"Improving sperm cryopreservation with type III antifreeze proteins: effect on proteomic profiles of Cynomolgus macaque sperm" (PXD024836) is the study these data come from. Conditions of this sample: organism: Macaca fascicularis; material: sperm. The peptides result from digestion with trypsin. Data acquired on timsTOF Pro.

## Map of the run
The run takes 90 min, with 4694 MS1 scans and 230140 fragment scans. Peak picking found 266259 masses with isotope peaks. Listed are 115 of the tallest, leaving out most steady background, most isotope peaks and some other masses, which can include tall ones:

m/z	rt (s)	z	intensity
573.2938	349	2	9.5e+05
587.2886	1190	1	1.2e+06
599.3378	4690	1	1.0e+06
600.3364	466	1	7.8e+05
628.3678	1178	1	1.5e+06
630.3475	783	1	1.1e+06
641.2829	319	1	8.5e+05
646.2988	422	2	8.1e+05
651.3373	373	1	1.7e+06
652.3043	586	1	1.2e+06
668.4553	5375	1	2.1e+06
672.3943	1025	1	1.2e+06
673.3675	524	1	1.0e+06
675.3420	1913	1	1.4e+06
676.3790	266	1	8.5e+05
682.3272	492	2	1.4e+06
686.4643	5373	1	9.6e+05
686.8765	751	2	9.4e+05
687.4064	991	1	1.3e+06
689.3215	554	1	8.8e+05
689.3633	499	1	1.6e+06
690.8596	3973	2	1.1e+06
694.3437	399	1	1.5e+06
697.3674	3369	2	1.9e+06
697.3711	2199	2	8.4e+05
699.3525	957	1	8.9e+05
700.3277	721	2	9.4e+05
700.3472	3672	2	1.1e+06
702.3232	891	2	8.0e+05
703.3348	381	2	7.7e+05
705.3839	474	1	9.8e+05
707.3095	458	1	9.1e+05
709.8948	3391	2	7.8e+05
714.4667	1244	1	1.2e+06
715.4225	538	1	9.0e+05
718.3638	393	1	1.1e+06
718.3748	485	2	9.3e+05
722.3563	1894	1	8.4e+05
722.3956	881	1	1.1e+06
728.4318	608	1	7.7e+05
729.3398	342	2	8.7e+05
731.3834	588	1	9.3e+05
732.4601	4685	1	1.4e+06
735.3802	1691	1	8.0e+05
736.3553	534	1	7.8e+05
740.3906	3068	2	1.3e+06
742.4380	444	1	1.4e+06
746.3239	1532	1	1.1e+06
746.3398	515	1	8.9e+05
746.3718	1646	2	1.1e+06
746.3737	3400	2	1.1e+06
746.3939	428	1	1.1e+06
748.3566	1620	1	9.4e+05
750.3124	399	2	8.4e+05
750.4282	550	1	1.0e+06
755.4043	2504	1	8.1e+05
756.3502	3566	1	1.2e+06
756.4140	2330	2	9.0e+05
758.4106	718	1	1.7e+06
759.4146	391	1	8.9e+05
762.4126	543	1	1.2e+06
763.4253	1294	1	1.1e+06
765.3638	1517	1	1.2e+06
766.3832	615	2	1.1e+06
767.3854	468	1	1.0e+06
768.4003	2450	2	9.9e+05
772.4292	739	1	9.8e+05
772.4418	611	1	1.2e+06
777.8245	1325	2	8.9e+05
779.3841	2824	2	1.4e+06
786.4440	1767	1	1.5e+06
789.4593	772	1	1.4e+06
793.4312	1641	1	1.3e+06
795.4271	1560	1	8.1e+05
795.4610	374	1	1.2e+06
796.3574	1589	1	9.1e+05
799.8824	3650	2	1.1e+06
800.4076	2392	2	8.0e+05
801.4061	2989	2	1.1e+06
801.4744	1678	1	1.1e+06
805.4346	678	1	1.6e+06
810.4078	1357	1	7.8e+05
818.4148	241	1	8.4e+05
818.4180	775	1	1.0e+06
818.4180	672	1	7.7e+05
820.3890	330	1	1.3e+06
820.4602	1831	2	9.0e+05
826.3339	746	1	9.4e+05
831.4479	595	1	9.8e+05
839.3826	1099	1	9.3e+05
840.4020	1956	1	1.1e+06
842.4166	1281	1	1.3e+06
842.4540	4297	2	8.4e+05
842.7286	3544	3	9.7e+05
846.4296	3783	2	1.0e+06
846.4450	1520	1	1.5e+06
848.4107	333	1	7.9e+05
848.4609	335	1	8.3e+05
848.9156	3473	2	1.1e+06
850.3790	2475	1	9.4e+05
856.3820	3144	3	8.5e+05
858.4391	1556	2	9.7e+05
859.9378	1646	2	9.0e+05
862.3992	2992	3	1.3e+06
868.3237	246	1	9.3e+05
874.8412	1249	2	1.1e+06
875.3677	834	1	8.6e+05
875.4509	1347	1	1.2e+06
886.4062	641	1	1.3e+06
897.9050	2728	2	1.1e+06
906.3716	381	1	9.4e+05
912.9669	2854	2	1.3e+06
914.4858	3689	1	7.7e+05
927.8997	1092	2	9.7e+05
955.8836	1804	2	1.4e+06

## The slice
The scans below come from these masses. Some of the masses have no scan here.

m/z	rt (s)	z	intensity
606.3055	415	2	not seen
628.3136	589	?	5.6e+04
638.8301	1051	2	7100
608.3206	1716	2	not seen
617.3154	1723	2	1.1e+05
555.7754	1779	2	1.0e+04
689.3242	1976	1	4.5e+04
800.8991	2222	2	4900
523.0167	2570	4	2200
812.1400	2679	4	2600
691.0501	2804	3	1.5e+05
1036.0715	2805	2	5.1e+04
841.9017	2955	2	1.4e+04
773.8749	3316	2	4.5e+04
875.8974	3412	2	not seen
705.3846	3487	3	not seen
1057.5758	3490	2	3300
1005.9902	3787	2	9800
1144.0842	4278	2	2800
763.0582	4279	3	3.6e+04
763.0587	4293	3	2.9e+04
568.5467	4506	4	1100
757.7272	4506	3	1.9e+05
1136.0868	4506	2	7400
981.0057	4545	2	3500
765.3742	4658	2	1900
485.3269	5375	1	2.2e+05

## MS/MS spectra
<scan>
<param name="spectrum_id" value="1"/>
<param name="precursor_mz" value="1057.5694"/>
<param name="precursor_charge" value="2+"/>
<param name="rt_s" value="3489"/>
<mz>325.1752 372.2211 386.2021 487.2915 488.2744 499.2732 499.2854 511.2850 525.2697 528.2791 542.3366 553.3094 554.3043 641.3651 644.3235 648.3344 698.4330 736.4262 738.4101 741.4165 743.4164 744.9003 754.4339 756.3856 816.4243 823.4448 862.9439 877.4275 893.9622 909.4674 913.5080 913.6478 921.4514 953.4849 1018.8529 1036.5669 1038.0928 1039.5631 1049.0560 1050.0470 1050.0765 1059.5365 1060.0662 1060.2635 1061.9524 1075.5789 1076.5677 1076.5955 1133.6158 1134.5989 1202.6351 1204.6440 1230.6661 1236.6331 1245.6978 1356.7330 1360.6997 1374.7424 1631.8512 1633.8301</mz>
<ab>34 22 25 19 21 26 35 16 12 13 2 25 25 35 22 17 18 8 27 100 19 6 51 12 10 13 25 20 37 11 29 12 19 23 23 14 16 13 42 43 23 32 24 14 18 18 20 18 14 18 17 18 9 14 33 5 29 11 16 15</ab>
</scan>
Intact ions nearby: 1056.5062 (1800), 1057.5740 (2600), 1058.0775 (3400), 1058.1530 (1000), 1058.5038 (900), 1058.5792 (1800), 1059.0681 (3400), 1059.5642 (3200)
Possible sequences:
1. IASQVAALDLGYK[Carbamyl]PGVEAIR 0.40
Peak labels: int ASQV = 386.20 | y4 = 488.27 | b5 = 499.29 | b7 = 641.37 | b8-H2O = 736.43 | y7 = 741.42 | b8 = 754.43 | y17-NH3²⁺ = 913.51 | b11 = 1039.56 | precursor-NH3²⁺ = 1049.06 | y9 = 1075.58 | b12 = 1202.64 | y11 = 1245.70 | b13-NH3 = 1356.73 | y12 = 1360.70

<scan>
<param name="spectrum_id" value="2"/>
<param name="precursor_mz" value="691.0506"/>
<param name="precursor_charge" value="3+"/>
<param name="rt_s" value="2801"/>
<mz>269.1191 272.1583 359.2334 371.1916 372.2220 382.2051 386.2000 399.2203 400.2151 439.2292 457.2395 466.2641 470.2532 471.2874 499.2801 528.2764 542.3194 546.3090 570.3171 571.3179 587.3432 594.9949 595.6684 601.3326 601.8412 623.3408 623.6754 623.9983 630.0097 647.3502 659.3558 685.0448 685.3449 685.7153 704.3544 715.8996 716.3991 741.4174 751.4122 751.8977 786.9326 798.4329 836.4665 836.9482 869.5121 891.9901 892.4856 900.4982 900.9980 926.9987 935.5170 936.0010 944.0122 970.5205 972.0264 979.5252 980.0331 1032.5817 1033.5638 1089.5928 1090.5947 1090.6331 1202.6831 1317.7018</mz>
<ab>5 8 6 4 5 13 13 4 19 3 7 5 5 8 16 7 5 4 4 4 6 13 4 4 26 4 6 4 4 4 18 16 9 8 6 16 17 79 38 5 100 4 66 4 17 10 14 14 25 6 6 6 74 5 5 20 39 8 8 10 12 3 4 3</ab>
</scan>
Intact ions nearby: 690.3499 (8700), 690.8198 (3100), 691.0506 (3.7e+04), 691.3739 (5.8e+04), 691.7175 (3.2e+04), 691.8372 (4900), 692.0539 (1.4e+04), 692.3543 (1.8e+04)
Possible sequences:
1. IASQVAALDLGYKPGVEAIR 0.99
Peak labels: b3 = 272.16 | y3 = 359.23 | int AALD = 371.19 | a4 = 372.22 | b4-H2O = 382.21 | int ASQV = 386.20 | int LDLG = 399.22 | b4 = 400.22 | a5 = 471.29 | b5 = 499.28 | b6 = 570.32 | y5 = 587.34 | y11²⁺ = 601.84 | b7-H2O = 623.34 | y12²⁺ = 659.36 | precursor-H2O³⁺ = 685.04 | y13²⁺ = 715.90 | y13²⁺ isotope = 716.40 | y7 = 741.42 | y14²⁺ = 751.41 | y15²⁺ = 786.93 | y16²⁺ = 836.47 | y8 = 869.51 | y17-NH3²⁺ = 891.99 | b18²⁺ = 892.49 | y17²⁺ = 900.50 | y17²⁺ isotope = 901.00 | y18²⁺ = 944.01 | y19-H2O²⁺ = 970.52 | y19²⁺ = 979.53 | y19²⁺ isotope = 980.03 | y9 = 1032.58 | y10 = 1089.59 | y10 isotope = 1090.59 | y11 = 1202.68 | y12 = 1317.70

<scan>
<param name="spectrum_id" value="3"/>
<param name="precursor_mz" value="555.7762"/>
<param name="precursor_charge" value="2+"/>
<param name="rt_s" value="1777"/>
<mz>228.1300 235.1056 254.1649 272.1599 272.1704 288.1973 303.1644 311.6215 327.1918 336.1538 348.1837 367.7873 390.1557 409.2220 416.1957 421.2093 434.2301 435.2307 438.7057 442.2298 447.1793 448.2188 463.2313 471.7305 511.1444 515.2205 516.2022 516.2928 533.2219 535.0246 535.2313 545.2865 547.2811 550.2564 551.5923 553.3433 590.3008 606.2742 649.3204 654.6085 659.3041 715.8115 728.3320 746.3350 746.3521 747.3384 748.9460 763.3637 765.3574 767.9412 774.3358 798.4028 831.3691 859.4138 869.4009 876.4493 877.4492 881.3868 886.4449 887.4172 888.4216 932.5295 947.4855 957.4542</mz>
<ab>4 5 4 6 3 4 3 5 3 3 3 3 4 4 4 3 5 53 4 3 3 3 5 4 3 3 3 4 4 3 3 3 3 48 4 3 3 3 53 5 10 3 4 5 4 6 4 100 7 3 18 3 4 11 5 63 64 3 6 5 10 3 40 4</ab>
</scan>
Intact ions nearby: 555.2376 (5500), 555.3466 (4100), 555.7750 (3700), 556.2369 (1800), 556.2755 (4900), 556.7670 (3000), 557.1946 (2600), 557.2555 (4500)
Possible sequences:
1. YALNVDYPR 0.99
Peak labels: int LN = 228.13 | b2 = 235.11 | y2 = 272.17 | y3 = 435.23 | y4 = 550.26 | y5 = 649.32 | y6-NH3 = 746.34 | y6 = 763.36 | y7 = 876.45 | y7 isotope = 877.45 | y8 = 947.49

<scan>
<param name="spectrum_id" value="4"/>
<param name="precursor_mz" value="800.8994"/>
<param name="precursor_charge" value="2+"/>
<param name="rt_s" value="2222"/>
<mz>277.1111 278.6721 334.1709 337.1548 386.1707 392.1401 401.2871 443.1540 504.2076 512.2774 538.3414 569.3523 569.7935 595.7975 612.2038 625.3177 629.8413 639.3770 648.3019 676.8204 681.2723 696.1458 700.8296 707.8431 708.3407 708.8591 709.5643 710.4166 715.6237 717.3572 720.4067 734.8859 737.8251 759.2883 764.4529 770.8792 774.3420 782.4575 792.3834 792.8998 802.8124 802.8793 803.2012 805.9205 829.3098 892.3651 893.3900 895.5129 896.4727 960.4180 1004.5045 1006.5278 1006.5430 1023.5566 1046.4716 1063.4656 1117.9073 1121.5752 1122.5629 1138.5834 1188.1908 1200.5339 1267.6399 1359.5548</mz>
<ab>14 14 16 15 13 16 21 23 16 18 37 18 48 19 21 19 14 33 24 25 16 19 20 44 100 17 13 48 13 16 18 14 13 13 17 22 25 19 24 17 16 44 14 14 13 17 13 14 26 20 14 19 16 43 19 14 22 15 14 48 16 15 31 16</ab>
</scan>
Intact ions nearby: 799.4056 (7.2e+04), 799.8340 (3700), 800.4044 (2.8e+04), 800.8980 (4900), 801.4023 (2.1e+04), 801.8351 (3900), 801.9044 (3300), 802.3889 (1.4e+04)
Possible sequences:
1. SVFEDQNAATHLIR 0.99
Peak labels: b3 = 334.17 | int FED = 392.14 | y3 = 401.29 | y9²⁺ = 512.28 | y4 = 538.34 | y10²⁺ = 569.79 | y11-H2O²⁺ = 625.32 | y5 = 639.38 | b12-H2O²⁺ = 648.30 | y12²⁺ = 707.84 | y6 = 710.42 | y7-NH3 = 764.45 | precursor-NH3²⁺ = 792.38 | y8 = 895.51 | y9-NH3 = 1006.54 | y9 = 1023.56 | b10 = 1063.47 | y10-NH3 = 1121.58 | y10 = 1138.58 | b11 = 1200.53 | y11 = 1267.64

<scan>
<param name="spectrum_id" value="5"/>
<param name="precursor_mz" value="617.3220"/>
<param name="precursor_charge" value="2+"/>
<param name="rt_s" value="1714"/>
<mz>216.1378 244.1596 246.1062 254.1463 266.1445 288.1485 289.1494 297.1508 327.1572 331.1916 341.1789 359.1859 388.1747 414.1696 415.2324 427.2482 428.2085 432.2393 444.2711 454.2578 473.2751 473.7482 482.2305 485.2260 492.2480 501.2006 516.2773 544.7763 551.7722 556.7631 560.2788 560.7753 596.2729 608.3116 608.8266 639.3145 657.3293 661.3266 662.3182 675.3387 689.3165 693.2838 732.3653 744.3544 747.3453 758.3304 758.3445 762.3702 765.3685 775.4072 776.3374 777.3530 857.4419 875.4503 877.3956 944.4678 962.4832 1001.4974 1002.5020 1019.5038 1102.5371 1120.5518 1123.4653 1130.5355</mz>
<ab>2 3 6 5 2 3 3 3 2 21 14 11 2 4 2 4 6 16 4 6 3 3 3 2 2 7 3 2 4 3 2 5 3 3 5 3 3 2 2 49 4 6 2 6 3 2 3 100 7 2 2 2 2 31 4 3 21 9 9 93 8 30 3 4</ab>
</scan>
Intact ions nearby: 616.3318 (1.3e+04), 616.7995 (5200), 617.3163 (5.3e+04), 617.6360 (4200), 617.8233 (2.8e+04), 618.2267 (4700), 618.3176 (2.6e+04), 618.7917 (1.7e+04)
Possible sequences:
1. LTGSLSGWTSPK 0.99
Peak labels: y2 = 244.16 | int TGS = 246.11 | b3-H2O = 254.15 | y3 = 331.19 | b4-H2O = 341.18 | b4 = 359.19 | y4 = 432.24 | b5-H2O = 454.26 | y11-H2O²⁺ = 551.77 | y11²⁺ = 560.78 | precursor-H2O²⁺ = 608.31 | y6-H2O = 657.33 | y6 = 675.34 | y7-H2O = 744.35 | y7 = 762.37 | y8-H2O = 857.44 | y8 = 875.45 | y9-H2O = 944.47 | y9 = 962.48 | y10-H2O = 1001.50 | y10-H2O isotope = 1002.50 | y10 = 1019.50 | y11-H2O = 1102.54 | y11 = 1120.55

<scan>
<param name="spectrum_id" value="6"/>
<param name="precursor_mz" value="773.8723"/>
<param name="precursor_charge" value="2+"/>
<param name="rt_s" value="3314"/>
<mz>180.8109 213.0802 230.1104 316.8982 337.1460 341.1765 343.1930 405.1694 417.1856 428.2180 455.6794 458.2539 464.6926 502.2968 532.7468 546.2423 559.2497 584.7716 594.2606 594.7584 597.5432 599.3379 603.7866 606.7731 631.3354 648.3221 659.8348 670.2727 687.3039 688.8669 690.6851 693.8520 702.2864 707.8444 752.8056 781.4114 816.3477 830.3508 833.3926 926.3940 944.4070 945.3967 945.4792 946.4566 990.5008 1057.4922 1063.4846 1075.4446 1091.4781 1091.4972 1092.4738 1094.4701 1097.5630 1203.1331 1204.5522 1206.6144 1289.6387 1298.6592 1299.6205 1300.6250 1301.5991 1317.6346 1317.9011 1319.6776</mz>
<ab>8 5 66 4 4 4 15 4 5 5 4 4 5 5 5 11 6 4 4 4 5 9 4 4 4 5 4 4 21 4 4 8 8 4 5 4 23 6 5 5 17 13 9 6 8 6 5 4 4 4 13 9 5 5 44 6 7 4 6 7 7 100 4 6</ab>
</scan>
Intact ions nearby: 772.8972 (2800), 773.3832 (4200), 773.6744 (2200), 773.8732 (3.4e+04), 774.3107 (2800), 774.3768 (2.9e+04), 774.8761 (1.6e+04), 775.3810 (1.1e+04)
Possible sequences:
1. DKEWQEQFLIPN 0.99
Peak labels: y2 = 230.11 | y3 = 343.19 | int QFLI = 502.30 | b8²⁺ = 546.24 | b4 = 559.25 | b9-NH3²⁺ = 594.26 | b9-NH3²⁺ isotope = 594.76 | b5-NH3 = 670.27 | b5 = 687.30 | b11²⁺ = 707.84 | b6 = 816.35 | b7-H2O = 926.39 | b7 = 944.41 | b8 = 1091.48 | b9 = 1204.55 | a10 = 1289.64 | b10-H2O = 1299.62 | b10-NH3 = 1300.63 | b10 = 1317.63

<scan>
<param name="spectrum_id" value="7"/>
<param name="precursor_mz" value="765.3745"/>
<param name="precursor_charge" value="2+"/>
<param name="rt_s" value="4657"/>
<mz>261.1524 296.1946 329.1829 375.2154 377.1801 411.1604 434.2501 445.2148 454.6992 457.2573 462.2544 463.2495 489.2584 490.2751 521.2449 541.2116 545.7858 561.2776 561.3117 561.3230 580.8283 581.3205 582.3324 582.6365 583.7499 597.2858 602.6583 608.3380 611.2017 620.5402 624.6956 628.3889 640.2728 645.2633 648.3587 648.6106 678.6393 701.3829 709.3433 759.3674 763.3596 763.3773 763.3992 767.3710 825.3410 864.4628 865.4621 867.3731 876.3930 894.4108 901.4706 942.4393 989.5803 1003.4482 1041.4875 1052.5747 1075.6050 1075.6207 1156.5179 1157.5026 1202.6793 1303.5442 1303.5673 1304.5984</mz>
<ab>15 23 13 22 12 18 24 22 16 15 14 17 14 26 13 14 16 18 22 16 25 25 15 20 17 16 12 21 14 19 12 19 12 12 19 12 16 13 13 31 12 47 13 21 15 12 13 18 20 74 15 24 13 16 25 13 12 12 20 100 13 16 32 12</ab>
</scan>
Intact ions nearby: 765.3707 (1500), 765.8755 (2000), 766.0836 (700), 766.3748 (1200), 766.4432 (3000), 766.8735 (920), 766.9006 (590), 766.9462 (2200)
Possible sequences:
1. ILFDFMDSVSDLK 0.99
Peak labels: y3 = 375.22 | y4 = 462.25 | b4 = 489.26 | y9²⁺ = 521.24 | int FDFM = 541.21 | y5 = 561.32 | y6 = 648.36 | y7 = 763.38 | b6 = 767.37 | y8-H2O = 876.39 | y8 = 894.41 | y9 = 1041.49 | y10 = 1156.52 | y11 = 1303.57

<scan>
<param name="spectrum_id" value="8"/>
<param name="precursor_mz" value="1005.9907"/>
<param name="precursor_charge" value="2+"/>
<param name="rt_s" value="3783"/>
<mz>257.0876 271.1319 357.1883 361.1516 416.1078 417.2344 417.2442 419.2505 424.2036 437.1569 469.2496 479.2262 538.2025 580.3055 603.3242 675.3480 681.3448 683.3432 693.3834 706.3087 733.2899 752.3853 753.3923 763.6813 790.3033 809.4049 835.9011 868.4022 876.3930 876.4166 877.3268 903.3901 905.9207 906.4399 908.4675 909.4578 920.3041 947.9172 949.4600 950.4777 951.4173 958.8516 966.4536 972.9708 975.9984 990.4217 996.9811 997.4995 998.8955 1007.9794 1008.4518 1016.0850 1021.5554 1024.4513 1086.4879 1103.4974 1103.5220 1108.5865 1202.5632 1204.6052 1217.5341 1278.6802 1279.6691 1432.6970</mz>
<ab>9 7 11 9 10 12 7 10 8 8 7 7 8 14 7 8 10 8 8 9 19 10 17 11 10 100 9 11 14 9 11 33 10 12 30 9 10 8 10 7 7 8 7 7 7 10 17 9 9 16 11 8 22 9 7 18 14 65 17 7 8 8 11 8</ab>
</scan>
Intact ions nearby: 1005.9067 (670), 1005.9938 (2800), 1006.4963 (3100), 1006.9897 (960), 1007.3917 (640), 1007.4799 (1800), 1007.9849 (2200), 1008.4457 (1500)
Possible sequences:
1. LSC[Carbamidomethyl]GEWK[Acetyl]SLVGATYIER 0.90
Peak labels: int WK[Acetyl] = 357.19 | b3 = 361.15 | y3 = 417.24 | y4 = 580.31 | y5 = 681.34 | b6 = 733.29 | y6 = 752.39 | y7 = 809.40 | b7 = 903.39 | y15²⁺ = 905.92 | y8 = 908.47 | y16²⁺ = 949.46 | b8 = 990.42 | precursor-H2O²⁺ = 996.98 | precursor-NH3²⁺ = 997.50 | y9 = 1021.56 | b9-NH3 = 1086.49 | b9 = 1103.52 | y10 = 1108.59 | b10 = 1202.56 | y11 = 1278.68

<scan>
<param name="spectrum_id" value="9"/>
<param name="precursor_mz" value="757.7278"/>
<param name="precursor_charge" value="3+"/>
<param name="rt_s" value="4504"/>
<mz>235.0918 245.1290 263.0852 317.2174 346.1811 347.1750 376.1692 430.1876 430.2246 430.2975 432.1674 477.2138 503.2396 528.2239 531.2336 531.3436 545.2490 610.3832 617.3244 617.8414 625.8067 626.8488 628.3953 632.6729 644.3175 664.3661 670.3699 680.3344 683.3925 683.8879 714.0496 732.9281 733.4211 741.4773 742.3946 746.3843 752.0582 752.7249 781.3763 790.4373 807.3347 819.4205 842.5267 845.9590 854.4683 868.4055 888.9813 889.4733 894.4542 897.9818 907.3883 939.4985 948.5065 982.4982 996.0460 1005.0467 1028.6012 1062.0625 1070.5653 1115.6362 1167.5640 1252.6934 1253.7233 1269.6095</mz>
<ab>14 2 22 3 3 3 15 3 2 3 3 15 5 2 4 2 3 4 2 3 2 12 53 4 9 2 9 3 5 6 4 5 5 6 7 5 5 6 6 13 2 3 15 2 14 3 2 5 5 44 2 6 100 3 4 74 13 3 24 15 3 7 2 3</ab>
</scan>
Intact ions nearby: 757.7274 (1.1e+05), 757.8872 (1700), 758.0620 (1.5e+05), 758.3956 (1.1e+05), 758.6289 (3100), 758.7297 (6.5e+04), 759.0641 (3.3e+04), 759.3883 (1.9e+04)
Possible sequences:
1. MMITSQDVLHSWTIPTLGLK 0.99
Peak labels: a2 = 235.09 | int MI = 245.13 | b2 = 263.09 | y3 = 317.22 | b3 = 376.17 | int SQDV = 430.19 | int ITSQ = 430.22 | y4 = 430.30 | int TSQD = 432.17 | b4 = 477.21 | y5 = 531.34 | y6-H2O = 610.38 | y11-H2O²⁺ = 617.84 | y11²⁺ = 626.85 | y6 = 628.40 | y17³⁺ = 632.67 | y18³⁺ = 670.37 | y12²⁺ = 683.39 | y12²⁺ isotope = 683.89 | y19³⁺ = 714.05 | y13²⁺ = 732.93 | y7 = 741.48 | precursor-NH3³⁺ = 752.06 | y14²⁺ = 790.44 | b7 = 807.33 | y8 = 842.53 | y15-NH3²⁺ = 845.96 | y15²⁺ = 854.47 | y16-H2O²⁺ = 888.98 | y16-NH3²⁺ = 889.47 | y16²⁺ = 897.98 | y17-H2O²⁺ = 939.50 | y17²⁺ = 948.51 | y18-H2O²⁺ = 996.05 | y18²⁺ = 1005.05 | y9 = 1028.60 | y19-NH3²⁺ = 1062.06 | y19²⁺ = 1070.57 | y10 = 1115.64 | y11 = 1252.69

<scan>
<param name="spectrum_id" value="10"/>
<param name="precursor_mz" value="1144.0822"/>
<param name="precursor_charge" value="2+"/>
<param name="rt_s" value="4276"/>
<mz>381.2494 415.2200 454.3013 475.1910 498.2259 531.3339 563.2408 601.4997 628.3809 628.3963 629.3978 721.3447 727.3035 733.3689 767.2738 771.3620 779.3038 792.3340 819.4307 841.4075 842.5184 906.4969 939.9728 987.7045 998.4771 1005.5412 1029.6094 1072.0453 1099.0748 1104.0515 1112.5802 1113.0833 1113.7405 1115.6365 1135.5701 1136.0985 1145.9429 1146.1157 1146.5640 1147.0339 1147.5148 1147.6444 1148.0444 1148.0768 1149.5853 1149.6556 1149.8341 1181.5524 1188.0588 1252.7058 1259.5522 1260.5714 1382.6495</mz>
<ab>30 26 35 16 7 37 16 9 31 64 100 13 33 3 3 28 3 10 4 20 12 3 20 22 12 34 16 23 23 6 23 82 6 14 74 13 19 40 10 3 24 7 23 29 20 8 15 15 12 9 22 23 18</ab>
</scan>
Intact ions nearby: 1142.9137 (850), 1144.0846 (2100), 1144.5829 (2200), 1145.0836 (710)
Compared with scan 9, the neutral mass is about 15.99 Da heavier. The peaks in common include scan 9's y5, y6, y8, y10 and y11.
Possible sequences:
1. M[Oxidation]MITSQDVLHSWTIPTLGLK 0.80
2. MM[Oxidation]ITSQDVLHSWTIPTLGLK 0.05
Peak labels for the leading candidate: b4-H2O = 475.19 | y5 = 531.33 | y6 = 628.40 | y8 = 842.52 | y10 = 1115.64 | precursor-NH3²⁺ = 1135.57 | y11 = 1252.71 | b11 = 1259.55

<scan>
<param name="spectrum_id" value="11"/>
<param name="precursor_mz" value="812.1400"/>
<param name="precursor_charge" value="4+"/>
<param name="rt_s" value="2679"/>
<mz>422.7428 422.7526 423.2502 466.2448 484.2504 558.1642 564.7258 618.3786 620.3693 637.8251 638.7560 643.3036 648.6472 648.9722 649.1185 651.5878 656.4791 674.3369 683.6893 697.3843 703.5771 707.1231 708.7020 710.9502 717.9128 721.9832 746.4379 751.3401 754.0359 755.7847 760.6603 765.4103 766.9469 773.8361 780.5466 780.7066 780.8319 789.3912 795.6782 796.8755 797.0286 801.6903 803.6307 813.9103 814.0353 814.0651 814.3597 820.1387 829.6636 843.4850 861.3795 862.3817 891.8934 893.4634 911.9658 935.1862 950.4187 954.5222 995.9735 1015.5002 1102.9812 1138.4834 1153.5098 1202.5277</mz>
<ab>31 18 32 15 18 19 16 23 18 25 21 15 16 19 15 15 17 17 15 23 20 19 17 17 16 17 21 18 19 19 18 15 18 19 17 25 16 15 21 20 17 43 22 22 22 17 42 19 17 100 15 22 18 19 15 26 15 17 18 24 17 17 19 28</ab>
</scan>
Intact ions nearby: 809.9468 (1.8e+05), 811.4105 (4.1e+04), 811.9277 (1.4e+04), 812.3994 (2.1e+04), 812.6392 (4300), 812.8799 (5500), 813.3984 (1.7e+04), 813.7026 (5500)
Possible sequences:
1. KLC[Carbamidomethyl]DRPLAPS[Phospho]PPKLC[Carbamidomethyl]EDDETPGALSGLTK 0.40
2. KLC[Carbamidomethyl]DRPLAPSPPKLC[Carbamidomethyl]EDDET[Phospho]PGALSGLTK 0.05
Peak labels for the leading candidate: y6 = 618.38 | y8 = 746.44 | b20³⁺ = 801.69 | y9 = 843.49 | b8 = 954.52

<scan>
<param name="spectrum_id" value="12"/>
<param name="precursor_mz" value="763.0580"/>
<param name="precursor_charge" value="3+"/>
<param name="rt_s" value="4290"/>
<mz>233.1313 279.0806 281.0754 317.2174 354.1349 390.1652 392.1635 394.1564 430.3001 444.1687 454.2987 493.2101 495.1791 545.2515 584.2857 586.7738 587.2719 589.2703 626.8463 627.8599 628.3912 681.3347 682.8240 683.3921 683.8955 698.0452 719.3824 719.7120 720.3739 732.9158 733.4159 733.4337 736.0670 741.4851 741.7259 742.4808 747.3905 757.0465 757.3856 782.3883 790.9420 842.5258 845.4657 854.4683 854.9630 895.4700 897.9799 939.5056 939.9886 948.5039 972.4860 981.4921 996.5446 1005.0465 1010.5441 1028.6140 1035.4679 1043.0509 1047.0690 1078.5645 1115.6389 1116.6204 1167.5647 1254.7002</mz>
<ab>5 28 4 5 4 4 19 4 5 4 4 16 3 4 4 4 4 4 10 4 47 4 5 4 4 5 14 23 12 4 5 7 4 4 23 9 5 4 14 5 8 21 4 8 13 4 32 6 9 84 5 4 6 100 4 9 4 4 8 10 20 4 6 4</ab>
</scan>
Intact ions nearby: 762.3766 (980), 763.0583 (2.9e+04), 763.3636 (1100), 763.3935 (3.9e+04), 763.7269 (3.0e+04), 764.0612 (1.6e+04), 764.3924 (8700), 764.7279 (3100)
Compared with scan 9, the neutral mass is about 15.99 Da heavier. The peaks in common include scan 9's y10, y11²⁺, y12²⁺, y13²⁺, y15²⁺, y16²⁺, y17²⁺ and y18²⁺. Shifted by that mass, divided by the ion's charge: scan 9's b2 to 279.08, b3 to 392.16, b4 to 493.21, y19²⁺ to 1078.56, y19³⁺ to 719.38.
Possible sequences:
1. MM[Oxidation]ITSQDVLHSWTIPTLGLK 0.80
2. M[Oxidation]MITSQDVLHSWTIPTLGLK 0.20
Peak labels for the leading candidate: b2 = 279.08 | y3 = 317.22 | b3 = 392.16 | y4 = 430.30 | b4 = 493.21 | b10²⁺ = 586.77 | b10²⁺ isotope = 587.27 | y11²⁺ = 626.85 | y6 = 628.39 | y12²⁺ = 683.39 | y12²⁺ isotope = 683.90 | y19³⁺ = 719.38 | y19³⁺ isotope = 719.71 | y13²⁺ = 732.92 | y13²⁺ isotope = 733.42 | y7 = 741.49 | precursor-CH4SO³⁺ = 741.73 | precursor-H2O³⁺ = 757.05 | precursor-NH3³⁺ = 757.39 | y8 = 842.53 | y15-H2O²⁺ = 845.47 | y15²⁺ = 854.47 | y15²⁺ isotope = 854.96 | y16²⁺ = 897.98 | y17-H2O²⁺ = 939.51 | y17-NH3²⁺ = 939.99 | y17²⁺ = 948.50 | y18-NH3²⁺ = 996.54 | y18²⁺ = 1005.05 | y9 = 1028.61 | b9 = 1035.47 | y19²⁺ = 1078.56 | y10 = 1115.64

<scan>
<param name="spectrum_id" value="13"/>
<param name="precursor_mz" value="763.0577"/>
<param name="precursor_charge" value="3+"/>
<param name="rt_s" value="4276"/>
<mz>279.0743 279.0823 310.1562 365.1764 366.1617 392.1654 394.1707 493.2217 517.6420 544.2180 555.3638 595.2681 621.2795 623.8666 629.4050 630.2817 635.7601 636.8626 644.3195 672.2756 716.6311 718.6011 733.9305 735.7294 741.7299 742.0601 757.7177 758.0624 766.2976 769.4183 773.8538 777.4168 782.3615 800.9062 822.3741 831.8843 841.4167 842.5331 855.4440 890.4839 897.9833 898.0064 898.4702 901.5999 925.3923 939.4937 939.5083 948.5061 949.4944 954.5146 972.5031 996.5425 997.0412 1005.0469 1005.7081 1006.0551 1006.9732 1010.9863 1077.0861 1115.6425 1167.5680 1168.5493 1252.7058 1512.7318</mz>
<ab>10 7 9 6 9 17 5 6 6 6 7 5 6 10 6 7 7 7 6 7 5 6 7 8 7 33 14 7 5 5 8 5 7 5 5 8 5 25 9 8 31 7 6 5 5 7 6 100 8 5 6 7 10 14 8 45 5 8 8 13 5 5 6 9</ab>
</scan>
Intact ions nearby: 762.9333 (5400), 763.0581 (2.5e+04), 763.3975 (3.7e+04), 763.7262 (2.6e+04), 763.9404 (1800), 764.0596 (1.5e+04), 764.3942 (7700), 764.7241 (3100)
Possible sequences:
1. M[Oxidation]MITSQDVLHSWTIPTLGLK 0.45
2. MM[Oxidation]ITSQDVLHSWTIPTLGLK 0.40
Peak labels for the leading candidate: b2 = 279.08 | b3 = 392.17 | b4 = 493.22 | b11-H2O²⁺ = 621.28 | b11²⁺ = 630.28 | precursor-CH4SO³⁺ = 741.73 | b13²⁺ = 773.85 | y8 = 842.53 | y16²⁺ = 897.98 | y17-H2O²⁺ = 939.51 | y17²⁺ = 948.51 | y18-NH3²⁺ = 996.54 | y18-NH3²⁺ isotope = 997.04 | y18²⁺ = 1005.05 | y10 = 1115.64 | y11 = 1252.71

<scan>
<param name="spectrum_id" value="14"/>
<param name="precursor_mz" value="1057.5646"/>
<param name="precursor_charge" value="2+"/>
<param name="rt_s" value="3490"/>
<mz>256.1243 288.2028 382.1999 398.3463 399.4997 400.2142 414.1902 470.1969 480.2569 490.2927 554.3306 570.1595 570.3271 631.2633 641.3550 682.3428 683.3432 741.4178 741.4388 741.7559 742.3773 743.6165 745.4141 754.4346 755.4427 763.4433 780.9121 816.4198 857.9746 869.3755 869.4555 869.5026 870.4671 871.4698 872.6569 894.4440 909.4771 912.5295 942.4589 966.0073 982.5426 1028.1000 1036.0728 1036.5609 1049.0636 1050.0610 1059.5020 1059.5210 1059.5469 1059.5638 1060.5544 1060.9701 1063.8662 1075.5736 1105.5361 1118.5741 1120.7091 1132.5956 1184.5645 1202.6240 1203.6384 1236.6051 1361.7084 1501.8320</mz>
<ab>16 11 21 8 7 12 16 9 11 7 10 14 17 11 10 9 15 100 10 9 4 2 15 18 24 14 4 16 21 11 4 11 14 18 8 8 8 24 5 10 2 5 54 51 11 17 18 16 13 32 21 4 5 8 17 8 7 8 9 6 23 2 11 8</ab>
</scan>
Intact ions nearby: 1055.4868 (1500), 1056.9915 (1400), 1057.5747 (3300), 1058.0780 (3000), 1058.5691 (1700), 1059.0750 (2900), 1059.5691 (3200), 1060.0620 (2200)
Against scan 2, the neutral mass is about 42.98 Da heavier. Shared peaks include scan 2's b4, b6 and y7. Shifted by that mass, divided by the ion's charge: scan 2's y9 to 1075.57, y10 to 1132.60, y16²⁺ to 857.97.
Possible sequences:
1. IASQVAALDLGYK[Carbamyl]PGVEAIR 0.85
Peak labels: y2 = 288.20 | b4-H2O = 382.20 | b4 = 400.21 | b6 = 570.33 | b7 = 641.36 | y7 = 741.42 | b8 = 754.43 | y16²⁺ = 857.97 | b9 = 869.46 | y8 = 912.53 | b10 = 982.54 | precursor-NH3²⁺ = 1049.06 | y9 = 1075.57 | y10 = 1132.60 | b12 = 1202.62

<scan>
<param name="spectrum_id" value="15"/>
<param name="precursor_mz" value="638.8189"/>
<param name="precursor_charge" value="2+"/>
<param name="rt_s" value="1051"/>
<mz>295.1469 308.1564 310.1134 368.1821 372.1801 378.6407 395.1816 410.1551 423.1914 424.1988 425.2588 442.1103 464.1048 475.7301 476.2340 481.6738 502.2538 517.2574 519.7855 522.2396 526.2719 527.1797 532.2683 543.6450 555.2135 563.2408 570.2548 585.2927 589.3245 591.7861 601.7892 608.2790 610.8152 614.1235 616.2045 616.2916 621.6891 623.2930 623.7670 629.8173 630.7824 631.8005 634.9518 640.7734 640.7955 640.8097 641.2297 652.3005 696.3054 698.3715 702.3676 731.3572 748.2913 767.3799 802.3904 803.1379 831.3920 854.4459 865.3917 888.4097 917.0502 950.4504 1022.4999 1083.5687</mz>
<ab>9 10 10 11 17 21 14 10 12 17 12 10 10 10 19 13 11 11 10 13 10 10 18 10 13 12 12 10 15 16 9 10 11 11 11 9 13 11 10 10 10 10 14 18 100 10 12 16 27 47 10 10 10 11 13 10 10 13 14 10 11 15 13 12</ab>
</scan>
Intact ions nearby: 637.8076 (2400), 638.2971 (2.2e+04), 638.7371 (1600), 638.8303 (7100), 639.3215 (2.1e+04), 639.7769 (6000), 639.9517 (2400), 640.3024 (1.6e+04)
Possible sequences: unknown

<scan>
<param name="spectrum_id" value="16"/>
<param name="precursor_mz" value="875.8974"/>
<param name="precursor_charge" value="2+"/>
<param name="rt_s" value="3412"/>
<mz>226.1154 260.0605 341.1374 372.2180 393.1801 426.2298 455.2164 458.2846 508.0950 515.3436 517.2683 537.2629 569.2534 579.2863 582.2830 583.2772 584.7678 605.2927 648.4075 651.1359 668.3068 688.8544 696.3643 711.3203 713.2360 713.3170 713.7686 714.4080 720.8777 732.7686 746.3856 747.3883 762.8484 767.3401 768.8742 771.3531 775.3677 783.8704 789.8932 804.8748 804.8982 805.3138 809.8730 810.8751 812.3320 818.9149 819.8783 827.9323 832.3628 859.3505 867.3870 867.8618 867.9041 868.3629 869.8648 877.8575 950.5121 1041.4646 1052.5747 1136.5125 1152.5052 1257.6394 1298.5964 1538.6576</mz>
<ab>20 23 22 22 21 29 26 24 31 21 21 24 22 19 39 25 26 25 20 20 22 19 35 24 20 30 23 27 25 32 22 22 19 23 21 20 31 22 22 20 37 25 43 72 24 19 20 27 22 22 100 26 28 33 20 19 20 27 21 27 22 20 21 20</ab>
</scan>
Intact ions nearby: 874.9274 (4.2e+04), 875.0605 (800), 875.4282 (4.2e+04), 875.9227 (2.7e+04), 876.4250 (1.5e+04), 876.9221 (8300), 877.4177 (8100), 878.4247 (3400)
Possible sequences: none found

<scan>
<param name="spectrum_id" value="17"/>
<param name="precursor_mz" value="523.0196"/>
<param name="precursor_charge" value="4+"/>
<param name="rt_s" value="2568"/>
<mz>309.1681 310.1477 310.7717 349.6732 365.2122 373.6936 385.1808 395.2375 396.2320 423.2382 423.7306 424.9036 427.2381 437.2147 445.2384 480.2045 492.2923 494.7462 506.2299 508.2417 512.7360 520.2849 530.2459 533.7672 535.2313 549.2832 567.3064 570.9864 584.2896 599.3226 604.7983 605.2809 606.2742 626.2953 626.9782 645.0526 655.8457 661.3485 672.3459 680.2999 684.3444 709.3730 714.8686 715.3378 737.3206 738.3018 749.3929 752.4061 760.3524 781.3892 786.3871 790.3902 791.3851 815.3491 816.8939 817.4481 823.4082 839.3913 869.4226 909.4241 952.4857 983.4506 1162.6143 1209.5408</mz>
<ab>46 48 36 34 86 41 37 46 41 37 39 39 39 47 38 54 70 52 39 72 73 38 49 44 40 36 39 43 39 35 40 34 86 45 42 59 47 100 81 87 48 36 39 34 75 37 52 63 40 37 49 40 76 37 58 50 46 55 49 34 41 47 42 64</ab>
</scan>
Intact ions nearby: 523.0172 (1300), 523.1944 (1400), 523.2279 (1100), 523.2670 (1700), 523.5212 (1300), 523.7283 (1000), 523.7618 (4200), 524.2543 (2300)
Possible sequences:
1. PITAHPEVFGLHENADITK 0.80
Peak labels: b6²⁺ = 309.17 | b4-H2O = 365.21 | b7²⁺ = 373.69 | a5 = 492.29 | b5 = 520.28 | y10²⁺ = 549.28 | b6-H2O = 599.32 | y17³⁺ = 626.98 | y6 = 661.35 | y12²⁺ = 672.35 | b13²⁺ = 714.87 | y7 = 790.39 | y8-H2O = 909.42 | b11 = 1162.61

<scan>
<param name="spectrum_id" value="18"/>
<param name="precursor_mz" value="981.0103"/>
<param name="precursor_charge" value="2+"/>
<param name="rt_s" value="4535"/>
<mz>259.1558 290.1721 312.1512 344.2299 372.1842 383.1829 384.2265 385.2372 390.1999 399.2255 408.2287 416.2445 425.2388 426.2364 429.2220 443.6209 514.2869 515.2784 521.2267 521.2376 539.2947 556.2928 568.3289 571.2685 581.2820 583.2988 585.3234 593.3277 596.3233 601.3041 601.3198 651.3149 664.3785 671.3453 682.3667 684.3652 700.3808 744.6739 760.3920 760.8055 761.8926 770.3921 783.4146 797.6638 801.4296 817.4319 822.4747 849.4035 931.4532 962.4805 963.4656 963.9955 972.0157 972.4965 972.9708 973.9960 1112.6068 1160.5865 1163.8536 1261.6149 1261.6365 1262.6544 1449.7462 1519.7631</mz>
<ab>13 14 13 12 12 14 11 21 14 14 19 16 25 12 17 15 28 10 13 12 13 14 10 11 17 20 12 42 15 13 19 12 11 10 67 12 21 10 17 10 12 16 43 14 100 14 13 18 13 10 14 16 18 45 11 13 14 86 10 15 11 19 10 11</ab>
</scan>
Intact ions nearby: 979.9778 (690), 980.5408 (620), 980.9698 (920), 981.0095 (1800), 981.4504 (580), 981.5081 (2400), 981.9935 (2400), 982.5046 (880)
Possible sequences:
1. ELSLASVTPTLSQLMDQK 0.90
Peak labels: b3-H2O = 312.15 | y3-H2O = 372.18 | y3 = 390.20 | b4-H2O = 425.24 | b5 = 514.29 | y4 = 521.24 | b6-H2O = 583.30 | b6 = 601.32 | b7-H2O = 682.37 | b7 = 700.38 | b8-H2O = 783.41 | b8 = 801.43 | y7 = 849.40 | y8 = 962.48 | precursor-H2O²⁺ = 972.02 | precursor-NH3²⁺ = 972.50 | b11 = 1112.61 | y10 = 1160.59 | y11 = 1261.64

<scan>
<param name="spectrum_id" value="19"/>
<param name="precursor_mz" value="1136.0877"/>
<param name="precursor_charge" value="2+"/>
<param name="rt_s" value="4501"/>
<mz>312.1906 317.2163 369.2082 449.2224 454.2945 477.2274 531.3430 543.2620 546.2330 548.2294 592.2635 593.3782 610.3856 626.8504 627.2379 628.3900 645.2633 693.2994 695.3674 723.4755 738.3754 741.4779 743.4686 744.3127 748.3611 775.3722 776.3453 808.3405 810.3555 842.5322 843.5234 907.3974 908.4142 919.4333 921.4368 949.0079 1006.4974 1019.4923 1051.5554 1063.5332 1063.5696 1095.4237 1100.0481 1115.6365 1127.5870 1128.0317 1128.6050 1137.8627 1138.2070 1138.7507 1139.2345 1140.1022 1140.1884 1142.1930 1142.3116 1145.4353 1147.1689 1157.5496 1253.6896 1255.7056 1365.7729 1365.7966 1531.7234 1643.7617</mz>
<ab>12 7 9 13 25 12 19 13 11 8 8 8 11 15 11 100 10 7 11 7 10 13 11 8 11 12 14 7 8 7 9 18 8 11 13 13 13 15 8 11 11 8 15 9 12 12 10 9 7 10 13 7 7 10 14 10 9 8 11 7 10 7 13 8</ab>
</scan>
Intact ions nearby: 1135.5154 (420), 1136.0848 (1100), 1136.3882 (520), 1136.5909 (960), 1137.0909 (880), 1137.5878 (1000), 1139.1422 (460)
Same neutral mass as scan 9, in a different charge state and at about the same time. The peaks in common include that scan's y3, y5, y6, y7, y8, y10 and y11²⁺.
Possible sequences:
1. MMITSQDVLHSWTIPTLGLK 0.99
Peak labels: int TIP = 312.19 | y3 = 317.22 | int PTLG = 369.21 | a4 = 449.22 | b4 = 477.23 | y5 = 531.34 | b5-H2O = 546.23 | y6-H2O = 610.39 | y11²⁺ = 626.85 | y6 = 628.39 | y7-H2O = 723.48 | y7 = 741.48 | y8 = 842.53 | b16²⁺ = 921.44 | b18²⁺ = 1006.50 | b9 = 1019.49 | y10 = 1115.64 | precursor-NH3²⁺ = 1127.59 | y12 = 1365.80 | b14 = 1643.76

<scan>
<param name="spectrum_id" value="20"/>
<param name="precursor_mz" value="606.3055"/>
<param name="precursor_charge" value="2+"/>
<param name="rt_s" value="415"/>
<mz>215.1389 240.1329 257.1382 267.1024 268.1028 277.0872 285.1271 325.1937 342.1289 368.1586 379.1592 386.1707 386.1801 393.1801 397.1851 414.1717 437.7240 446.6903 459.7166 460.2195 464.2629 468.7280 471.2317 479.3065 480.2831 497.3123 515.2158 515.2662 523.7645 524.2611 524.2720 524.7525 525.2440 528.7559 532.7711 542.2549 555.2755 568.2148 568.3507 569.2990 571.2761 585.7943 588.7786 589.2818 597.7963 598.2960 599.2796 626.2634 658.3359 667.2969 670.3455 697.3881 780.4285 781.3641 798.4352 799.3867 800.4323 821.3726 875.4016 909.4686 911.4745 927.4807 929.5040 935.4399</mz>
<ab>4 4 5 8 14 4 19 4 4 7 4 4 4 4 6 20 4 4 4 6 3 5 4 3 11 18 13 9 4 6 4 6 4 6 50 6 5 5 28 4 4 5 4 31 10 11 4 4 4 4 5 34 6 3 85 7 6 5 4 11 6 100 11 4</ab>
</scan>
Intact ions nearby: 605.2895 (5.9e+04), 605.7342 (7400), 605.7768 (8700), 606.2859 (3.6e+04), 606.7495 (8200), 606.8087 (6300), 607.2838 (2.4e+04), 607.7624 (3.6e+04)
Possible sequences:
1. FHETEAPRPK 0.99
Peak labels: a2 = 257.14 | b2 = 285.13 | int APR = 325.19 | a3 = 386.18 | b3 = 414.17 | y4-NH3 = 480.28 | y4 = 497.31 | b4 = 515.22 | y9-H2O²⁺ = 523.76 | y9-NH3²⁺ = 524.26 | y9²⁺ = 532.77 | y5 = 568.35 | precursor-NH3²⁺ = 597.80 | precursor-NH3²⁺ isotope = 598.30 | y6 = 697.39 | y7-H2O = 780.43 | y7 = 798.44 | y8-H2O = 909.47 | y8 = 927.48

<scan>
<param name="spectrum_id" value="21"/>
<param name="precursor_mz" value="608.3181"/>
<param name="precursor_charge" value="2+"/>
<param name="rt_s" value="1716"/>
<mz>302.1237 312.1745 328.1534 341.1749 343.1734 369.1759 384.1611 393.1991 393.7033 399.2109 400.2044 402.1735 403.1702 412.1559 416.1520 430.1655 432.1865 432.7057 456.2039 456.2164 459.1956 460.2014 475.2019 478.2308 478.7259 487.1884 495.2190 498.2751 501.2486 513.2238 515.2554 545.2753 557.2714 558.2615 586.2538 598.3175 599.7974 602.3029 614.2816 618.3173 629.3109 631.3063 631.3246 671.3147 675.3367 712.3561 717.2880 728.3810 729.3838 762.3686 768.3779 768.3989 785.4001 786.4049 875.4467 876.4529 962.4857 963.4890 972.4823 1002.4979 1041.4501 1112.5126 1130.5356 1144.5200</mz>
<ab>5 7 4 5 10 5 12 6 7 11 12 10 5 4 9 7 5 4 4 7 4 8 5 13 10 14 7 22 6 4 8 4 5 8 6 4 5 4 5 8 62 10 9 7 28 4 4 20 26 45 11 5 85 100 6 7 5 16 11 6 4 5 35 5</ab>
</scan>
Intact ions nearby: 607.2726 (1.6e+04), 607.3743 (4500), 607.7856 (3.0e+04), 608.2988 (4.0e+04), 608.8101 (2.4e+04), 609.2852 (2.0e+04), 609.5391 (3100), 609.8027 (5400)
Relative to scan 5, this peptide measures about 18.01 Da lighter. Recurring here: that scan's y6, y7, y8 and y9. Moved by the same mass: scan 5's b4 to 341.17.
Possible sequences:
1. LT[Dehydrated]GSLSGWTSPK 0.70
2. LTGS[Dehydrated]LSGWTSPK 0.15
Peak labels for the leading candidate: b4 = 341.17 | y10-H2O²⁺ = 501.25 | b7 = 598.32 | precursor-NH3²⁺ = 599.80 | y5 = 618.32 | y6 = 675.34 | y7 = 762.37 | y8 = 875.45 | y9 = 962.49 | b10 = 972.48

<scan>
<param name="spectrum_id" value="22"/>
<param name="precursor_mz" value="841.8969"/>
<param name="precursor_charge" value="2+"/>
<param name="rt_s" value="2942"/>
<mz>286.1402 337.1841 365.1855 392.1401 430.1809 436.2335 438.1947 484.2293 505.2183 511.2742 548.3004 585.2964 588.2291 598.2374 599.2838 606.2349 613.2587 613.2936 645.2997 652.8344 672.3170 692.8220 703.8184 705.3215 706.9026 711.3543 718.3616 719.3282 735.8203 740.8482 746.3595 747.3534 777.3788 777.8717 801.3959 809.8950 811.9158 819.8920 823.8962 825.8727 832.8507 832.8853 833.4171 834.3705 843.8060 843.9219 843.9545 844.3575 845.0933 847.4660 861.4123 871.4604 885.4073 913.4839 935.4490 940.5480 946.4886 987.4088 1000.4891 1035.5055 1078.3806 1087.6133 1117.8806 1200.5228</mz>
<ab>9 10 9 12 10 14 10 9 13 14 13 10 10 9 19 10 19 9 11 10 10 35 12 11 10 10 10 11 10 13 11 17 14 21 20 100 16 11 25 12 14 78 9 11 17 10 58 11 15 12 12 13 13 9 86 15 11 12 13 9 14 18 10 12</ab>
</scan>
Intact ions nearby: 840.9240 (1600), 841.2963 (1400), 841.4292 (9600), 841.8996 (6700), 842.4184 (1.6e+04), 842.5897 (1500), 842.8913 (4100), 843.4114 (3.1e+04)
Possible sequences:
1. EGLM[Oxidation]TTVHSYTATQK 0.60
Peak labels: y5 = 548.30 | y6 = 711.35 | y14²⁺ = 777.38 | precursor-CH4SO²⁺ = 809.90 | precursor-H2O²⁺ = 832.89 | b8 = 885.41 | y8 = 935.45

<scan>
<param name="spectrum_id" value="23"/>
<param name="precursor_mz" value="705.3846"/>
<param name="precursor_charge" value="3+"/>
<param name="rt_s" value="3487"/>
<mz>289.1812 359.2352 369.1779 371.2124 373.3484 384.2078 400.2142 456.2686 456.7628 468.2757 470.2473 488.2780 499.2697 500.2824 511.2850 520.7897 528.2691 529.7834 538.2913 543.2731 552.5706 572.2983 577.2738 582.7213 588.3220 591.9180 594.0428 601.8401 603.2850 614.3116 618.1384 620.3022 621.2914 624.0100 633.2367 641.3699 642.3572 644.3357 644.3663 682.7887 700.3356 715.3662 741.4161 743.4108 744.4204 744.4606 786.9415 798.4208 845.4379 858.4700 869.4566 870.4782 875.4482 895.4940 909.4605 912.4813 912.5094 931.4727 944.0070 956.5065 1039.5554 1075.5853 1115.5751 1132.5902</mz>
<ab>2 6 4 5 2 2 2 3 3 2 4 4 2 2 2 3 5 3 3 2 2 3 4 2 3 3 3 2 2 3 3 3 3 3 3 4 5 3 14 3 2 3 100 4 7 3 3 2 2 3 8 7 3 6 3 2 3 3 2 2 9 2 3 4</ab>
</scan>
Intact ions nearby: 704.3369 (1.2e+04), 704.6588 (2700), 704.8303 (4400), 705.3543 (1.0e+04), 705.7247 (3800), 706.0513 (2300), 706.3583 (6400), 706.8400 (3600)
Same neutral mass as scan 14, at another charge and at about the same time. Recurring here: scan 14's b4, b9, y7, y8, y9 and y10.
Possible sequences:
1. IASQVAALDLGYK[Carbamyl]PGVEAIR 0.90
Peak labels: y3 = 359.24 | y7²⁺ = 371.21 | b4 = 400.21 | y8²⁺ = 456.76 | y4 = 488.28 | y9-NH3²⁺ = 529.78 | y9²⁺ = 538.29 | y6 = 644.37 | y7 = 741.42 | b9 = 869.46 | y8-NH3 = 895.49 | y8 = 912.51 | y18-H2O²⁺ = 956.51 | b11 = 1039.56 | y9 = 1075.59 | y10-NH3 = 1115.58 | y10 = 1132.59

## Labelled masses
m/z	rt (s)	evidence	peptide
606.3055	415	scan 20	FHETEAPRPK
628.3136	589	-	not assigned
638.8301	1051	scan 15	not assigned
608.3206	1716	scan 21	LT[Dehydrated]GSLSGWTSPK (site uncertain)
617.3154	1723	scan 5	LTGSLSGWTSPK
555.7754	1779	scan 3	YALNVDYPR
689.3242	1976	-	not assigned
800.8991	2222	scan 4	SVFEDQNAATHLIR
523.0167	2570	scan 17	PITAHPEVFGLHENADITK (uncertain)
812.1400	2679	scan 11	KLC[Carbamidomethyl]DRPLAPS[Phospho]PPKLC[Carbamidomethyl]EDDETPGALSGLTK (only a guess)
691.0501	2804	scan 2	IASQVAALDLGYKPGVEAIR
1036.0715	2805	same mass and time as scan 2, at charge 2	IASQVAALDLGYKPGVEAIR
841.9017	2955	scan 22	EGLM[Oxidation]TTVHSYTATQK (uncertain)
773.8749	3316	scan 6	DKEWQEQFLIPN
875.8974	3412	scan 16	not assigned
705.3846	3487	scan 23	IASQVAALDLGYK[Carbamyl]PGVEAIR
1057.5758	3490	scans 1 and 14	IASQVAALDLGYK[Carbamyl]PGVEAIR
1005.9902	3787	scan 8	LSC[Carbamidomethyl]GEWK[Acetyl]SLVGATYIER
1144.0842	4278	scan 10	M[Oxidation]MITSQDVLHSWTIPTLGLK (site uncertain)
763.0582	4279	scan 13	M[Oxidation]MITSQDVLHSWTIPTLGLK (site uncertain)
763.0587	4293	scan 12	MM[Oxidation]ITSQDVLHSWTIPTLGLK (site uncertain)
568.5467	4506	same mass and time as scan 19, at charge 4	MMITSQDVLHSWTIPTLGLK
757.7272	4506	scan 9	MMITSQDVLHSWTIPTLGLK
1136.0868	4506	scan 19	MMITSQDVLHSWTIPTLGLK
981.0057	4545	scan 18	ELSLASVTPTLSQLMDQK
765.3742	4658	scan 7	ILFDFMDSVSDLK
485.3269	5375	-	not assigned